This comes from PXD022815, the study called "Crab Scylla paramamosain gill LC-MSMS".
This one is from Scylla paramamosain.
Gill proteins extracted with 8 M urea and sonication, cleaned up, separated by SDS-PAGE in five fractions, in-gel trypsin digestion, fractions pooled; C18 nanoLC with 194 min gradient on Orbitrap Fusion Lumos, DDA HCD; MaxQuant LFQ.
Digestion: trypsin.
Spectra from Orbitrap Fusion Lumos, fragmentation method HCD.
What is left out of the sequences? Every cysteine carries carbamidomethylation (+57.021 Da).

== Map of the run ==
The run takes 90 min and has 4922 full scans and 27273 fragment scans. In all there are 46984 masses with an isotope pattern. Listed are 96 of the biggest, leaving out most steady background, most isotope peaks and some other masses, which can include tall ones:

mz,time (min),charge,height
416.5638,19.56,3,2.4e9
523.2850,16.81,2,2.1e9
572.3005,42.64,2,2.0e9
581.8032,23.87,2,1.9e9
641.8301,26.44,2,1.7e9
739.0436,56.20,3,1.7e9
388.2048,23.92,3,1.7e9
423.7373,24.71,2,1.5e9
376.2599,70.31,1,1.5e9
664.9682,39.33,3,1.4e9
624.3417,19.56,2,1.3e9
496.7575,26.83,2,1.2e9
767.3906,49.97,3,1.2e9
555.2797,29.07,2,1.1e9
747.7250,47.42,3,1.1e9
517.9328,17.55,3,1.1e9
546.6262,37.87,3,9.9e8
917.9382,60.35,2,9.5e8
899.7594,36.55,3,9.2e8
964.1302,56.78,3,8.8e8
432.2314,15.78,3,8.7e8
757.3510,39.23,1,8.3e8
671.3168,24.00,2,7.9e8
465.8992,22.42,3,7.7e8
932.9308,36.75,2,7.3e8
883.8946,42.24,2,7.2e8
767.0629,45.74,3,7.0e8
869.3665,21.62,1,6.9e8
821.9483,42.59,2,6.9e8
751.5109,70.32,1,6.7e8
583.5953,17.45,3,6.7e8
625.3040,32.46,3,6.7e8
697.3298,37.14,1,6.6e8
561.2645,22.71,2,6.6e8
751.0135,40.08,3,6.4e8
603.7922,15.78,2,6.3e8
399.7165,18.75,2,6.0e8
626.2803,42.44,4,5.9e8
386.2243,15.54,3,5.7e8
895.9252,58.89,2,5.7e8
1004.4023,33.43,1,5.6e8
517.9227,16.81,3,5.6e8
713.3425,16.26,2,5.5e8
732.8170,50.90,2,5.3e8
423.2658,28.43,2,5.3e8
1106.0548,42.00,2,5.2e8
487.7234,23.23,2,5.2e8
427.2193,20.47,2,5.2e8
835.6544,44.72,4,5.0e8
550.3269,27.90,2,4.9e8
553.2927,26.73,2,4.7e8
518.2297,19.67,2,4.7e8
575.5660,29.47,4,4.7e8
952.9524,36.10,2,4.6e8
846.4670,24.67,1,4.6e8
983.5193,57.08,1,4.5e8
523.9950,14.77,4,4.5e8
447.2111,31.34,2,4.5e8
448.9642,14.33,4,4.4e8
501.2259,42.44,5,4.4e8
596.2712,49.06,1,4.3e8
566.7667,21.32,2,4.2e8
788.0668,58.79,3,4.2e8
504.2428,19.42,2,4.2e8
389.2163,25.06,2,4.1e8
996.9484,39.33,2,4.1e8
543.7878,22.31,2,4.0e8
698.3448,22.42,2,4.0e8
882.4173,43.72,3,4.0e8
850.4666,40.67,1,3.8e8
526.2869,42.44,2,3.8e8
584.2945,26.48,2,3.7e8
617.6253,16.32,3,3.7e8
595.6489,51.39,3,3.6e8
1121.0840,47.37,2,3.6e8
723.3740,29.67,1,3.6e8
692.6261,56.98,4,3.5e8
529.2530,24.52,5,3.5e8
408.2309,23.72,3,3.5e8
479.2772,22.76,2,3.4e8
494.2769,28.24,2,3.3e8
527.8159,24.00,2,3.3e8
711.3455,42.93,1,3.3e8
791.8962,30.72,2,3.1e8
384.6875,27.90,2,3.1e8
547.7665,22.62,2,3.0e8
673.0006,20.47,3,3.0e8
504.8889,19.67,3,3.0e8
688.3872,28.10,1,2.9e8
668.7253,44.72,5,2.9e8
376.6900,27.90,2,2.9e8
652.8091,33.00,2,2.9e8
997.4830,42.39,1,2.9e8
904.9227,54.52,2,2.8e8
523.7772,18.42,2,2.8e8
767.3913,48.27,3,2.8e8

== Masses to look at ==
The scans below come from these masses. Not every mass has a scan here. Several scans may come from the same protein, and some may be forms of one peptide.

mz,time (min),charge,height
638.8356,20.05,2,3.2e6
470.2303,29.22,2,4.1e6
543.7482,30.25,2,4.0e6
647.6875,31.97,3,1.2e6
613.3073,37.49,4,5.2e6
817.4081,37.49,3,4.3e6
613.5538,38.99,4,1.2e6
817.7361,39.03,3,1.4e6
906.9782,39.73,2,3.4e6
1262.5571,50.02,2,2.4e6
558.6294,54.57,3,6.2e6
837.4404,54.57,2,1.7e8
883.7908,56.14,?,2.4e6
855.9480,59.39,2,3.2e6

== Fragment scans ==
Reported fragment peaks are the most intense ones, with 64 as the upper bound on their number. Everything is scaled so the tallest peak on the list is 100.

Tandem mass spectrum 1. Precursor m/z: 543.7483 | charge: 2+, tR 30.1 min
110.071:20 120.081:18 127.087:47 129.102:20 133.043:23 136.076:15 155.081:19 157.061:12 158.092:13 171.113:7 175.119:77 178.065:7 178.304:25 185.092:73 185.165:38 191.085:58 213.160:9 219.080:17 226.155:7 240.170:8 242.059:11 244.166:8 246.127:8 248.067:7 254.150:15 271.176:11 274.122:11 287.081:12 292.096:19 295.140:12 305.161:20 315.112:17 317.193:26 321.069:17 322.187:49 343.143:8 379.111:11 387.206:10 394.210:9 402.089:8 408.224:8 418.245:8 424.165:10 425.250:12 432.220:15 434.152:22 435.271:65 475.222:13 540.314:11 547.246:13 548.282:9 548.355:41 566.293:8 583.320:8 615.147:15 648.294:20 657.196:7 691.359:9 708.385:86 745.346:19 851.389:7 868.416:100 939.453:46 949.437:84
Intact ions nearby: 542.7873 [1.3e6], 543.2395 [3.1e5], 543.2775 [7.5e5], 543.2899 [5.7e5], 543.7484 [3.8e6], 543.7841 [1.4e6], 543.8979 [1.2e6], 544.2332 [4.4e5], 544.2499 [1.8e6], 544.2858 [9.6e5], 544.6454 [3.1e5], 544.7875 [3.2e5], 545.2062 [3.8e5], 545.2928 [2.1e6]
Top hit: M[Oxidation]ACCLLFR (confident)
Source protein: Tubulin alpha chain (O3P69_017423, A0AAW0TYU5)
Annotated peaks:
m/z 120.081: immonium F
m/z 133.043: immonium C(cam)
m/z 155.081: b(2)-64
m/z 158.092: y(1)-17
m/z 175.119: y(1)
m/z 191.085: a(2)
m/z 219.080: b(2)
m/z 246.127: int(CL-28)
m/z 274.122: int(CL)
m/z 305.161: y(2)-17
m/z 315.112: b(3)-64
m/z 321.069: int(CC)
m/z 322.187: y(2)
m/z 379.111: b(3)
m/z 387.206: int(CLL)
m/z 418.245: y(3)-17
m/z 434.152: int(CCL)
m/z 435.271: y(3)
m/z 548.355: y(4)
m/z 691.359: y(5)-17
m/z 708.385: y(5)
m/z 851.389: y(6)-17
m/z 868.416: y(6)
m/z 939.453: y(7)

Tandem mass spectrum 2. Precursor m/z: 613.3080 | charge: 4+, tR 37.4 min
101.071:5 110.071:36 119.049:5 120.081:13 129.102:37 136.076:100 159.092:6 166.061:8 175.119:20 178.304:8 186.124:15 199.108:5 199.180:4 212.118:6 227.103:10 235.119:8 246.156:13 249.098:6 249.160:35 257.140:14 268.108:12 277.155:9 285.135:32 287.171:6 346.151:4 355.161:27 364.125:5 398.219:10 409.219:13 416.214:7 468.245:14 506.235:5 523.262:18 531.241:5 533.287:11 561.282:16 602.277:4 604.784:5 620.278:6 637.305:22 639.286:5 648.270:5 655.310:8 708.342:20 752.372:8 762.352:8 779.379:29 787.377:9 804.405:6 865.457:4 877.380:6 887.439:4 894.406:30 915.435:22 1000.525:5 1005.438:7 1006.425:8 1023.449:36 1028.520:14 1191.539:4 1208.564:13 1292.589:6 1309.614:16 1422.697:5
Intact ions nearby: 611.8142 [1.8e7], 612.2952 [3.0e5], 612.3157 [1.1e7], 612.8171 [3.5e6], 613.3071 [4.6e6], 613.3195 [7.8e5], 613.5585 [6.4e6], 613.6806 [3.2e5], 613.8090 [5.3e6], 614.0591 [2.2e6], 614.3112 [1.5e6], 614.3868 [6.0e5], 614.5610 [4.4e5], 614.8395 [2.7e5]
Top hit: YLFHPEQLITGKEDAANNYAR (confident)
Source protein: Tubulin alpha chain (O3P69_017423, A0AAW0TYU5)
Annotated peaks:
m/z 101.071: immonium Q
m/z 110.071: immonium H
m/z 120.081: immonium F
m/z 136.076: immonium Y
m/z 175.119: y(1)
m/z 186.124: int(GK)
m/z 199.108: int(PE-28)
m/z 227.103: int(PE)
m/z 235.119: int(HP)
m/z 246.156: y(2)
m/z 249.160: a(2)
m/z 257.140: int(FH-28)
m/z 277.155: b(2)
m/z 285.135: int(FH)
m/z 287.171: int(TGK)
m/z 355.161: int(PEQ)
m/z 398.219: int(LFH)
m/z 409.219: y(3)
m/z 416.214: int(TGKE)
m/z 468.245: int(PEQL)
m/z 506.235: y(4)-17
m/z 523.262: y(4)
m/z 533.287: a(4)
m/z 561.282: b(4)
m/z 604.784: y(11)^2+
m/z 620.278: y(5)-17
m/z 637.305: y(5)
m/z 655.310: y(12)^2+
m/z 708.342: y(6)
m/z 762.352: y(7)-17
m/z 779.379: y(7)
m/z 787.377: b(6)
m/z 877.380: y(8)-17
m/z 887.439: a(7)
m/z 894.406: y(8)
m/z 915.435: b(7)
m/z 1000.525: a(8)
m/z 1005.438: y(9)-18
m/z 1006.425: y(9)-17
m/z 1023.449: y(9)
m/z 1028.520: b(8)
m/z 1191.539: y(11)-17
m/z 1208.564: y(11)
m/z 1292.589: y(12)-17
m/z 1309.614: y(12)
m/z 1422.697: y(13)

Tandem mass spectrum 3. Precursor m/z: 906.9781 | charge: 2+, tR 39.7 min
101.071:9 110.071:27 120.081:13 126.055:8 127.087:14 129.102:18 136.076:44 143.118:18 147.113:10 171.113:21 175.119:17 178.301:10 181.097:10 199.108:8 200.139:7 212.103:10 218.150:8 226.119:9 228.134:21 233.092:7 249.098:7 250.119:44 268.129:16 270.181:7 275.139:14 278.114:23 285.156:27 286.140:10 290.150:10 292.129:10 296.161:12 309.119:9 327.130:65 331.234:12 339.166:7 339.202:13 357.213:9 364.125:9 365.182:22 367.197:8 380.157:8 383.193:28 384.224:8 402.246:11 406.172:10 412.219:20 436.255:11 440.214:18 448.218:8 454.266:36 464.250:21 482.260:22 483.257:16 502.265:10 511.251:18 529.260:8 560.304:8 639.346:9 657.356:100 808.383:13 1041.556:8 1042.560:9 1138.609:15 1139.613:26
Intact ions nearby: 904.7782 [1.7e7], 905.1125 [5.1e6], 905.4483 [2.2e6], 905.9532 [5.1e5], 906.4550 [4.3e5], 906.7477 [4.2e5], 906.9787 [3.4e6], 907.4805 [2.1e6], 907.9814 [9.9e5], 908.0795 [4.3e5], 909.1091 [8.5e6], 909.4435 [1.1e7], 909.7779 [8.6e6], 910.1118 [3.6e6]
Top hit: VGINYQPPTSVPGGDLAK (confident)
Source protein: Tubulin alpha chain (O3P69_017423, A0AAW0TYU5)
Annotated peaks:
m/z 101.071: immonium Q
m/z 129.102: a(2)
m/z 136.076: immonium Y
m/z 147.113: y(1)
m/z 200.139: y(2)-18
m/z 212.103: int(PGG)
m/z 218.150: y(2)
m/z 268.129: int(PTS-18)
m/z 270.181: b(3)
m/z 285.156: int(GIN)
m/z 286.140: int(PTS)
m/z 296.161: int(PPT)
m/z 327.130: int(PGGD)
m/z 331.234: y(3)
m/z 367.197: b(4)-17
m/z 383.193: int(PPTS)
m/z 384.224: b(4)
m/z 406.172: int(NYQ)
m/z 440.214: int(PGGDL)
m/z 448.218: int(GINY)
m/z 482.260: int(PPTSV)
m/z 511.251: int(PGGDLA)
m/z 560.304: y(6)
m/z 639.346: y(7)-18
m/z 657.356: y(7)
m/z 1041.556: y(11)
m/z 1042.560: y(11) isotope
m/z 1138.609: y(12)

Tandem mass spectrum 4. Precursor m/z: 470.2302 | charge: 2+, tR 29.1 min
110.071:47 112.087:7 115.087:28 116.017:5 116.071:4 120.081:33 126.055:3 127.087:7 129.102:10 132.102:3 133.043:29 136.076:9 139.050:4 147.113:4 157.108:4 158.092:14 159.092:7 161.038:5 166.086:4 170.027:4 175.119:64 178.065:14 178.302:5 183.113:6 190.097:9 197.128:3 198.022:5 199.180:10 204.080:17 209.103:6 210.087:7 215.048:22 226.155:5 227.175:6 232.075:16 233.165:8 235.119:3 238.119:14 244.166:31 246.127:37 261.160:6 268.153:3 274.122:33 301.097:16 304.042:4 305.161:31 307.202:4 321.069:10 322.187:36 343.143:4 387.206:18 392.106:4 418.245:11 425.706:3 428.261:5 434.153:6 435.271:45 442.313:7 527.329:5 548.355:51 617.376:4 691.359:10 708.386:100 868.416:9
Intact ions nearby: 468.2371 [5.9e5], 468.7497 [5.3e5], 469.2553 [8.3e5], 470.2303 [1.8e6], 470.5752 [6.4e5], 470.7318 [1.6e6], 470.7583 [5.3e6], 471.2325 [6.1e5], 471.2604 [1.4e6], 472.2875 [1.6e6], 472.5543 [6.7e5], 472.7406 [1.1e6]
Compared with scan 1, the neutral mass is about 147.04 Da lighter. Shared peaks include scan 1's y(1), y(2), y(3), y(4), y(5) and y(6). Shifted by that mass: scan 1's b(3) to 232.075 (b(2) here).
Top hit: ACCLLFR (confident)
Source protein: Tubulin alpha chain (O3P69_017423, A0AAW0TYU5)
Annotated peaks:
m/z 112.087: immonium R-17
m/z 120.081: immonium F
m/z 133.043: immonium C(cam)
m/z 157.108: y(1)-18
m/z 158.092: y(1)-17
m/z 175.119: y(1)
m/z 199.180: int(LL-28)
m/z 204.080: a(2)
m/z 227.175: int(LL)
m/z 232.075: b(2)
m/z 233.165: int(LF-28)
m/z 246.127: int(CL-28)
m/z 261.160: int(LF)
m/z 274.122: int(CL)
m/z 305.161: y(2)-17
m/z 321.069: int(CC)
m/z 322.187: y(2)
m/z 387.206: int(CLL)
m/z 392.106: b(3)
m/z 418.245: y(3)-17
m/z 434.153: int(CCL)
m/z 435.271: y(3)
m/z 548.355: y(4)
m/z 691.359: y(5)-17
m/z 708.386: y(5)
m/z 868.416: y(6)

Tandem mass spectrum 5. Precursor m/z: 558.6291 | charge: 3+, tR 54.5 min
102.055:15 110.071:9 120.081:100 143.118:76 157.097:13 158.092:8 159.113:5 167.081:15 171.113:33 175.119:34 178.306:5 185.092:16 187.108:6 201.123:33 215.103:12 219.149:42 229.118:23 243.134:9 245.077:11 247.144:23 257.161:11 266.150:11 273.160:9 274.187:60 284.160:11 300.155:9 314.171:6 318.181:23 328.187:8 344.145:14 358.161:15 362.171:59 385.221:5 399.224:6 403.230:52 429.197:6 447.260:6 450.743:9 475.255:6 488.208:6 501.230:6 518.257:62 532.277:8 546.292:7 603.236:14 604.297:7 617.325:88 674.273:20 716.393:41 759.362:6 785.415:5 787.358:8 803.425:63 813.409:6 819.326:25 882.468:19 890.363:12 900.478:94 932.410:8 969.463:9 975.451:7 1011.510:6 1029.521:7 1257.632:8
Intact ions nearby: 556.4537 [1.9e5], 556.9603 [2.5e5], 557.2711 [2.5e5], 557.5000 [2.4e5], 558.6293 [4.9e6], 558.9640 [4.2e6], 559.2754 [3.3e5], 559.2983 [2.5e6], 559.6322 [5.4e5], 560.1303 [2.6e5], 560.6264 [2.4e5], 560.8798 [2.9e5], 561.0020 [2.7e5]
Top hit: AVFVDLEPSVVDEVR (confident)
Source protein: Tubulin alpha chain (O3P69_017423, A0AAW0TYU5)
Annotated peaks:
m/z 102.055: immonium E
m/z 120.081: immonium F
m/z 143.118: a(2)
m/z 157.097: int(PS-28)
m/z 158.092: y(1)-17
m/z 159.113: int(SV-28)
m/z 167.081: int(PS-18)
m/z 171.113: b(2)
m/z 175.119: y(1)
m/z 185.092: int(PS)
m/z 187.108: int(SV)
m/z 201.123: int(DL-28)
m/z 215.103: int(VD)
m/z 219.149: int(VF-28)
m/z 229.118: int(DL)
m/z 243.134: int(LE)
m/z 245.077: int(DE)
m/z 247.144: int(VF)
m/z 257.161: y(2)-17
m/z 266.150: int(PSV-18)
m/z 274.187: y(2)
m/z 284.160: int(PSV)
m/z 314.171: int(VVD)
m/z 318.181: b(3)
m/z 328.187: int(VDL)
m/z 344.145: int(VDE)
m/z 358.161: int(DLE)
m/z 362.171: int(FVD)
m/z 385.221: y(3)-18
m/z 403.230: y(3)
m/z 450.743: y(8)^2+
m/z 475.255: int(FVDL)
m/z 501.230: y(4)-17
m/z 518.257: y(4)
m/z 532.277: b(5)
m/z 617.325: y(5)
m/z 716.393: y(6)
m/z 785.415: y(7)-18
m/z 803.425: y(7)
m/z 882.468: y(8)-18
m/z 900.478: y(8)
m/z 1011.510: y(9)-18
m/z 1029.521: y(9)
m/z 1257.632: y(11)

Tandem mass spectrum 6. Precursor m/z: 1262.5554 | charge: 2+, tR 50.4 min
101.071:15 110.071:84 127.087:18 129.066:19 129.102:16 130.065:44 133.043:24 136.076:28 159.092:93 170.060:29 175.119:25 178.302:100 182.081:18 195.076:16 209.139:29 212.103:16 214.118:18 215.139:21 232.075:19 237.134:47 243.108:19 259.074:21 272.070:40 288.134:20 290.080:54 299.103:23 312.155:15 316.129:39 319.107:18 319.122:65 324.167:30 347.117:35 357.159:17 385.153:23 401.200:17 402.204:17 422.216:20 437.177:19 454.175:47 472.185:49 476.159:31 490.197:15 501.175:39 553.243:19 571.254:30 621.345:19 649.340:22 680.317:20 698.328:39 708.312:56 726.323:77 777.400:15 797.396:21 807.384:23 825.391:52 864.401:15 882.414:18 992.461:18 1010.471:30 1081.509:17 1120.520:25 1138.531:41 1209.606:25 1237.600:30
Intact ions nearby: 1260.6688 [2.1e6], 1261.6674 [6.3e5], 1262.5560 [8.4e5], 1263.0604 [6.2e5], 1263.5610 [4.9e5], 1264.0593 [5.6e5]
Top hit: ECISVHVGQAGVQM[Oxidation]GNACWELY (fairly confident)
Source protein: Tubulin alpha chain (O3P69_017423, A0AAW0TYU5)
Annotated peaks:
m/z 101.071: immonium Q
m/z 110.071: immonium H
m/z 129.066: int(AG)
m/z 133.043: immonium C(cam)
m/z 136.076: immonium Y
m/z 159.092: immonium W
m/z 182.081: y(1)
m/z 209.139: int(VH-28)
m/z 232.075: int(AC)
m/z 237.134: int(VH)
m/z 243.108: int(GNA)
m/z 272.070: b(2)-18
m/z 288.134: int(WE-28)
m/z 290.080: b(2)
m/z 316.129: int(WE)
m/z 319.107: int(M[Oxidation]GN)
m/z 319.122: int(CW-28)
m/z 324.167: int(SVH)
m/z 347.117: int(CW)
m/z 385.153: b(3)-18
m/z 422.216: int(HVGQ)
m/z 472.185: b(4)-18
m/z 476.159: int(CWE)
m/z 490.197: b(4)
m/z 571.254: b(5)-18
m/z 698.328: a(6)
m/z 708.312: b(6)-18
m/z 726.323: b(6)
m/z 797.396: a(7)
m/z 807.384: b(7)-18
m/z 825.391: b(7)
m/z 864.401: b(8)-18
m/z 882.414: b(8)
m/z 992.461: b(9)-18
m/z 1010.471: b(9)
m/z 1081.509: b(10)
m/z 1120.520: b(11)-18
m/z 1138.531: b(11)
m/z 1209.606: a(12)
m/z 1237.600: b(12)

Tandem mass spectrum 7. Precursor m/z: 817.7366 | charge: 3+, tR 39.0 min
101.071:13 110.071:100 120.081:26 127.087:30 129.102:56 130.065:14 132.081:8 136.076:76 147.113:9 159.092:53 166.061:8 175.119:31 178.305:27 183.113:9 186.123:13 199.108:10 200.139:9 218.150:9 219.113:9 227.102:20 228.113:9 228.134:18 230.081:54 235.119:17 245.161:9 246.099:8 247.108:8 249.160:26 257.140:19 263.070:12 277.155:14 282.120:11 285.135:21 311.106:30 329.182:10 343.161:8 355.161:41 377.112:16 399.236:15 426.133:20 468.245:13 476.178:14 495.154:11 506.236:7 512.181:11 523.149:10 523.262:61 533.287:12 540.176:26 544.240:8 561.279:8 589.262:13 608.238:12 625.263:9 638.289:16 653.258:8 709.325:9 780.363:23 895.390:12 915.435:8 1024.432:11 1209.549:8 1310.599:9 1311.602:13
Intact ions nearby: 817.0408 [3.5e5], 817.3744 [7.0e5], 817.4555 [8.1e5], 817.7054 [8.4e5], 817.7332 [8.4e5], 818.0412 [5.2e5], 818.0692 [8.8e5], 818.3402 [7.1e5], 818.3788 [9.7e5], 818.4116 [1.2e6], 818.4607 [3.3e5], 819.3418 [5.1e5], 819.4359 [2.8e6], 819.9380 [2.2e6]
Relative to scan 2, this peptide measures about 0.99 Da heavier. Shared peaks include scan 2's b(2), b(4), b(7), y(1) and y(4). Moved by the same mass: that scan's y(5) to 638.289, y(6) to 709.325, y(7) to 780.363, y(8) to 895.390, y(9) to 1024.432.
Top hit: YLFHPEQLITGKEDAAN[Deamidated]NYAR (confident)
Source protein: Tubulin alpha chain (O3P69_017423, A0AAW0TYU5)
Annotated peaks:
m/z 101.071: immonium Q
m/z 110.071: immonium H
m/z 120.081: immonium F
m/z 136.076: immonium Y
m/z 175.119: y(1)
m/z 249.160: a(2)
m/z 277.155: b(2)
m/z 355.161: int(PEQ)
m/z 468.245: int(PEQL)
m/z 506.236: y(4)-17
m/z 523.262: y(4)
m/z 533.287: a(4)
m/z 561.279: b(4)
m/z 638.289: y(5)
m/z 709.325: y(6)
m/z 780.363: y(7)
m/z 895.390: y(8)
m/z 915.435: b(7)
m/z 1024.432: y(9)
m/z 1209.549: y(11)
m/z 1310.599: y(12)
m/z 1311.602: y(12) isotope

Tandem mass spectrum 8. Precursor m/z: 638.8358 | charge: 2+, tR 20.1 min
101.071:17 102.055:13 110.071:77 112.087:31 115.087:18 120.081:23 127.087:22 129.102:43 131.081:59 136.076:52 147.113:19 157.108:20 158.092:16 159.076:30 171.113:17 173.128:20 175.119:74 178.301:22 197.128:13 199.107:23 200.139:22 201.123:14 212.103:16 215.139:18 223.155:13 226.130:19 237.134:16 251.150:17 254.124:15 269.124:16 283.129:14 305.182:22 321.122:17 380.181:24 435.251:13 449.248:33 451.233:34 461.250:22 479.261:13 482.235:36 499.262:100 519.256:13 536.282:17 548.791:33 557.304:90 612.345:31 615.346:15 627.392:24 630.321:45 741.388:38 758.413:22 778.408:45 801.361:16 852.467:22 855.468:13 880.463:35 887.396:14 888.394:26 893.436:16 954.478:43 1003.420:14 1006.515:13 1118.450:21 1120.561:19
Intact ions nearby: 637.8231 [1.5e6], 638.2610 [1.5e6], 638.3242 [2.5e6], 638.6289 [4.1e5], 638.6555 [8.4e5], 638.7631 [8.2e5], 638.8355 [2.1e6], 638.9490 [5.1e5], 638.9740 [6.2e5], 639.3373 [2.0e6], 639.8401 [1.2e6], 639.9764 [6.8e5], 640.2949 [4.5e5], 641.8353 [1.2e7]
Top hit: RNLDIERPTY (confident)
Source protein: Tubulin alpha chain (O3P69_017423, A0AAW0TYU5)
Annotated peaks:
m/z 102.055: immonium E
m/z 112.087: immonium R-17
m/z 136.076: immonium Y
m/z 254.124: b(2)-17
m/z 283.129: y(2)
m/z 380.181: y(3)
m/z 449.248: b(7)^2+
m/z 482.235: b(4)-17
m/z 499.262: b(4)
m/z 519.256: y(4)-17
m/z 536.282: y(4)
m/z 612.345: b(5)
m/z 630.321: precursor-17^2+
m/z 741.388: b(6)
m/z 778.408: y(6)
m/z 880.463: b(7)-17
m/z 893.436: y(7)
m/z 1006.515: y(8)
m/z 1120.561: y(9)

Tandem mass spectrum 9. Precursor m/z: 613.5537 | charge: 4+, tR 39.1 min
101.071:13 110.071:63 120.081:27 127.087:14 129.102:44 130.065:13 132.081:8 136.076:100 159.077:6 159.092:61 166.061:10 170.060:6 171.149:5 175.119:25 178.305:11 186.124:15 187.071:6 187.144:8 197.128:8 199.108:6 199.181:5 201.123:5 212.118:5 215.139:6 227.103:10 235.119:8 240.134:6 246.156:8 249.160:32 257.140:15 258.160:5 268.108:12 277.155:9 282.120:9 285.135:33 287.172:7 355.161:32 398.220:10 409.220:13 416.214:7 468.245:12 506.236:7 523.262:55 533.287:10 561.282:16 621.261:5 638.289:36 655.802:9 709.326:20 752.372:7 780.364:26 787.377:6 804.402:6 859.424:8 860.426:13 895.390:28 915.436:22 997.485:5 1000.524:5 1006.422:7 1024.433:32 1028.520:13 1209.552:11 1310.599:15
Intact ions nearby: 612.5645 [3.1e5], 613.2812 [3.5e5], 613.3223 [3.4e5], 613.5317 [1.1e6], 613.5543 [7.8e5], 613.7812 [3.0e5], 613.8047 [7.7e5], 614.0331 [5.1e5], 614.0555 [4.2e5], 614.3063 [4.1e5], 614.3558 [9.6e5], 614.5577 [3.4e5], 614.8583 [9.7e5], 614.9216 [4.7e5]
Same neutral mass as scan 7, in a different charge state and at about the same time. Recurring here: scan 7's y(4), y(5), y(6), y(7), y(8), y(9), y(11) and y(12).
Top hit: YLFHPEQLITGKEDAAN[Deamidated]NYAR (confident)
Source protein: Tubulin alpha chain (O3P69_017423, A0AAW0TYU5)
Annotated peaks:
m/z 101.071: immonium Q
m/z 110.071: immonium H
m/z 120.081: immonium F
m/z 136.076: immonium Y
m/z 159.077: int(TG)
m/z 175.119: y(1)
m/z 186.124: int(GK)
m/z 187.071: int(DA)
m/z 187.144: int(IT-28)
m/z 197.128: int(IT-18)
m/z 199.108: int(PE-28)
m/z 215.139: int(IT)
m/z 227.103: int(PE)
m/z 235.119: int(HP)
m/z 246.156: y(2)
m/z 249.160: a(2)
m/z 257.140: int(FH-28)
m/z 277.155: b(2)
m/z 285.135: int(FH)
m/z 287.172: int(TGK)
m/z 355.161: int(PEQ)
m/z 398.220: int(LFH)
m/z 409.220: y(3)
m/z 416.214: int(TGKE)
m/z 468.245: int(PEQL)
m/z 506.236: y(4)-17
m/z 523.262: y(4)
m/z 533.287: a(4)
m/z 561.282: b(4)
m/z 621.261: y(5)-17
m/z 638.289: y(5)
m/z 655.802: y(12)^2+
m/z 709.326: y(6)
m/z 780.364: y(7)
m/z 787.377: b(6)
m/z 895.390: y(8)
m/z 915.436: b(7)
m/z 1000.524: a(8)
m/z 1006.422: y(9)-18
m/z 1024.433: y(9)
m/z 1028.520: b(8)
m/z 1209.552: y(11)
m/z 1310.599: y(12)

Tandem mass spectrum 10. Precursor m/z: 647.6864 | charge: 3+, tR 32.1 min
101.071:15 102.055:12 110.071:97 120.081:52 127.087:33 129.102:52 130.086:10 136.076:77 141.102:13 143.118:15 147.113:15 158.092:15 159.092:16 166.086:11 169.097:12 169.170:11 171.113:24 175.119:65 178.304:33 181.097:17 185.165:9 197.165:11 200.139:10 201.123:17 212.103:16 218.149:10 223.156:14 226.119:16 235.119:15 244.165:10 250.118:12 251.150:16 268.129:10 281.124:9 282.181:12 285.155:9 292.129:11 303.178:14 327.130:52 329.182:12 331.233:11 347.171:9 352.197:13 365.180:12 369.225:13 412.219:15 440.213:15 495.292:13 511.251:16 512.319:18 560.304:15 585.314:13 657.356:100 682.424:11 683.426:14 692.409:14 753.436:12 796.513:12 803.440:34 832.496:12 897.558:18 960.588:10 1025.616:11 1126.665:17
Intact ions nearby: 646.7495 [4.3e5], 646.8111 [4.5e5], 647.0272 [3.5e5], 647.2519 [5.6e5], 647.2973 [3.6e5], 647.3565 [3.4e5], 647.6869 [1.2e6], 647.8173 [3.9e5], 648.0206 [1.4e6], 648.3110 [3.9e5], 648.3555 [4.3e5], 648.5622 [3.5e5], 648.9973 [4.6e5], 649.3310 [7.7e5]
Relative to scan 3, the neutral mass is about 128.10 Da heavier. Recurring here: scan 3's y(1), y(2), y(3), y(6) and y(7). Moved by the same mass: scan 3's b(4) to 512.319 (b(5) here).
Top hit: KVGINYQPPTSVPGGDLAK (fairly confident)
Source protein: Tubulin alpha chain (O3P69_017423, A0AAW0TYU5)
Annotated peaks:
m/z 101.071: immonium Q
m/z 129.102: y(1)-18
m/z 130.086: y(1)-17
m/z 136.076: immonium Y
m/z 147.113: y(1)
m/z 200.139: y(2)-18
m/z 201.123: y(2)-17
m/z 212.103: int(PGG)
m/z 218.149: y(2)
m/z 285.155: int(GIN)
m/z 327.130: int(PGGD)
m/z 329.182: y(7)^2+
m/z 331.233: y(3)
m/z 440.213: int(PGGDL)
m/z 495.292: b(5)-17
m/z 511.251: int(PGGDLA)
m/z 512.319: b(5)
m/z 560.304: y(6)
m/z 657.356: y(7)
m/z 803.440: b(7)

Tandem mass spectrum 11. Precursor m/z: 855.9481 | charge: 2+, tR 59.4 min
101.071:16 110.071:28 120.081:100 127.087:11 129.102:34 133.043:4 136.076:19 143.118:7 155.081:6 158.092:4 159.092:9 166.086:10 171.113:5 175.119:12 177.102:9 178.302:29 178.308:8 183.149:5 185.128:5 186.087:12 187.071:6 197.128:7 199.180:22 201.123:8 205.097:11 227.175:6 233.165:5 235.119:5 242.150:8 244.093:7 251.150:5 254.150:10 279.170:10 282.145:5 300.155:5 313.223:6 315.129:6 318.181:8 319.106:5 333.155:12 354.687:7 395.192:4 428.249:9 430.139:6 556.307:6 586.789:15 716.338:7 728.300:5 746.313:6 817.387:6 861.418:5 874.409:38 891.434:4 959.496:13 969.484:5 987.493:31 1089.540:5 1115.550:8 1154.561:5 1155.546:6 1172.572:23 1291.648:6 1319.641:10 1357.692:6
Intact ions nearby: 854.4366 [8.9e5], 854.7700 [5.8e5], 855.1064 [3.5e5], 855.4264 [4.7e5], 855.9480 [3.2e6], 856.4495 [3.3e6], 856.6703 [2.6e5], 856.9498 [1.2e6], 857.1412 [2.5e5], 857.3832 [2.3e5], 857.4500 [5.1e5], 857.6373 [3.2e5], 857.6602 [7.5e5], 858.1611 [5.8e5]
Top hit: KLADQCTGLQGFLIF (confident)
Source protein: Tubulin alpha chain (O3P69_017423, A0AAW0TYU5)
Annotated peaks:
m/z 101.071: immonium Q
m/z 120.081: immonium F
m/z 133.043: immonium C(cam)
m/z 143.118: int(GL-28)
m/z 158.092: int(QG-28)
m/z 166.086: y(1)
m/z 171.113: int(GL)
m/z 177.102: int(GF-28)
m/z 185.128: int(LA)
m/z 186.087: int(QG)
m/z 187.071: int(AD)
m/z 199.180: int(LI-28)
m/z 205.097: int(GF)
m/z 227.175: int(LI)
m/z 242.150: int(LQ)
m/z 244.093: int(DQ)
m/z 279.170: y(2)
m/z 300.155: int(LAD)
m/z 313.223: b(3)
m/z 315.129: int(ADQ)
m/z 318.181: int(GFL)
m/z 319.106: int(CTG)
m/z 333.155: int(QGF)
m/z 428.249: b(4)
m/z 556.307: b(5)
m/z 586.789: b(11)^2+
m/z 716.338: b(6)
m/z 817.387: b(7)
m/z 874.409: b(8)
m/z 959.496: a(9)
m/z 969.484: b(9)-18
m/z 987.493: b(9)
m/z 1115.550: b(10)
m/z 1154.561: b(11)-18
m/z 1155.546: b(11)-17
m/z 1172.572: b(11)
m/z 1291.648: a(12)
m/z 1319.641: b(12)

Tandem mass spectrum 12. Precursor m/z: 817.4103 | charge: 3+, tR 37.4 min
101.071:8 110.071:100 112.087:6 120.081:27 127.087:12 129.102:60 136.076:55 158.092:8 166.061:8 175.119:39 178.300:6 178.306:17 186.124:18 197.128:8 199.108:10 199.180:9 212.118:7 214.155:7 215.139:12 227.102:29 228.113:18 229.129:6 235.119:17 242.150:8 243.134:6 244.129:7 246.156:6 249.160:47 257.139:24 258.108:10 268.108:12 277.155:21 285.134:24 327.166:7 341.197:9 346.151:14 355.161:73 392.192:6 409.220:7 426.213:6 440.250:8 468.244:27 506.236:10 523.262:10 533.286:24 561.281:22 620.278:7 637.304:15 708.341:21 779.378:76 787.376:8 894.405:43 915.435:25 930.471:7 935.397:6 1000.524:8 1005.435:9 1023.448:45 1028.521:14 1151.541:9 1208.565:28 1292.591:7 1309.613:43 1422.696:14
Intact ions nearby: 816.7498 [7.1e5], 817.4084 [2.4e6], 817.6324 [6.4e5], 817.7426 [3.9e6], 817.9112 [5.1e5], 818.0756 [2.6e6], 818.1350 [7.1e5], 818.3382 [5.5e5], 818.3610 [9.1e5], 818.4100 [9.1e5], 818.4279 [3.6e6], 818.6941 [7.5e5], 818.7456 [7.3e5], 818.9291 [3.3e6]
The same neutral mass as scan 2, at another charge and at about the same time. Recurring here: that scan's y(5), y(6), y(7), y(8), y(9), y(11), y(12) and y(13).
Top hit: YLFHPEQLITGKEDAANNYAR (confident)
Source protein: Tubulin alpha chain (O3P69_017423, A0AAW0TYU5)
Annotated peaks:
m/z 101.071: immonium Q
m/z 110.071: immonium H
m/z 112.087: immonium R-17
m/z 120.081: immonium F
m/z 136.076: immonium Y
m/z 158.092: y(1)-17
m/z 175.119: y(1)
m/z 186.124: int(GK)
m/z 197.128: int(IT-18)
m/z 199.108: int(PE-28)
m/z 214.155: int(QL-28)
m/z 215.139: int(IT)
m/z 227.102: int(PE)
m/z 229.129: y(2)-17
m/z 235.119: int(HP)
m/z 242.150: int(QL)
m/z 246.156: y(2)
m/z 249.160: a(2)
m/z 257.139: int(FH-28)
m/z 258.108: int(EQ)
m/z 277.155: b(2)
m/z 285.134: int(FH)
m/z 355.161: int(PEQ)
m/z 392.192: y(3)-17
m/z 409.220: y(3)
m/z 468.244: int(PEQL)
m/z 506.236: y(4)-17
m/z 523.262: y(4)
m/z 533.286: a(4)
m/z 561.281: b(4)
m/z 620.278: y(5)-17
m/z 637.304: y(5)
m/z 708.341: y(6)
m/z 779.378: y(7)
m/z 787.376: b(6)
m/z 894.405: y(8)
m/z 915.435: b(7)
m/z 1000.524: a(8)
m/z 1005.435: y(9)-18
m/z 1023.448: y(9)
m/z 1028.521: b(8)
m/z 1151.541: y(10)
m/z 1208.565: y(11)
m/z 1292.591: y(12)-17
m/z 1309.613: y(12)
m/z 1422.696: y(13)

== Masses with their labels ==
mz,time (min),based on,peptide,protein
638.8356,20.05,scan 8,RNLDIERPTY,Tubulin alpha chain (A0AAW0TYU5)
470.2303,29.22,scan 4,ACCLLFR,Tubulin alpha chain (A0AAW0TYU5)
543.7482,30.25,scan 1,M[Oxidation]ACCLLFR,Tubulin alpha chain (A0AAW0TYU5)
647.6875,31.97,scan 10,KVGINYQPPTSVPGGDLAK,Tubulin alpha chain (A0AAW0TYU5)
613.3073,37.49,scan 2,YLFHPEQLITGKEDAANNYAR,Tubulin alpha chain (A0AAW0TYU5)
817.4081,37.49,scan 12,YLFHPEQLITGKEDAANNYAR,Tubulin alpha chain (A0AAW0TYU5)
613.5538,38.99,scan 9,YLFHPEQLITGKEDAAN[Deamidated]NYAR,Tubulin alpha chain (A0AAW0TYU5)
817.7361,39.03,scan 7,YLFHPEQLITGKEDAAN[Deamidated]NYAR,Tubulin alpha chain (A0AAW0TYU5)
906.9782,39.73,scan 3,VGINYQPPTSVPGGDLAK,Tubulin alpha chain (A0AAW0TYU5)
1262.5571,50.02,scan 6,ECISVHVGQAGVQM[Oxidation]GNACWELY,Tubulin alpha chain (A0AAW0TYU5)
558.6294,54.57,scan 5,AVFVDLEPSVVDEVR,Tubulin alpha chain (A0AAW0TYU5)
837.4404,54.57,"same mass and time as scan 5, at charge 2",AVFVDLEPSVVDEVR,Tubulin alpha chain (A0AAW0TYU5)
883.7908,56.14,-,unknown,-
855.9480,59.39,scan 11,KLADQCTGLQGFLIF,Tubulin alpha chain (A0AAW0TYU5)

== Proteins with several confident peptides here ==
- Scans 1, 2, 3, 4, 5, 6, 7, 8, 9, 10, 11 and 12: 9 peptides of Tubulin alpha chain (O3P69_017423, A0AAW0TYU5). These scans cover residues 30-51, 92-106, 112-132, 151-165, 242-251, 340-347 and 379-397 of its 476 residues.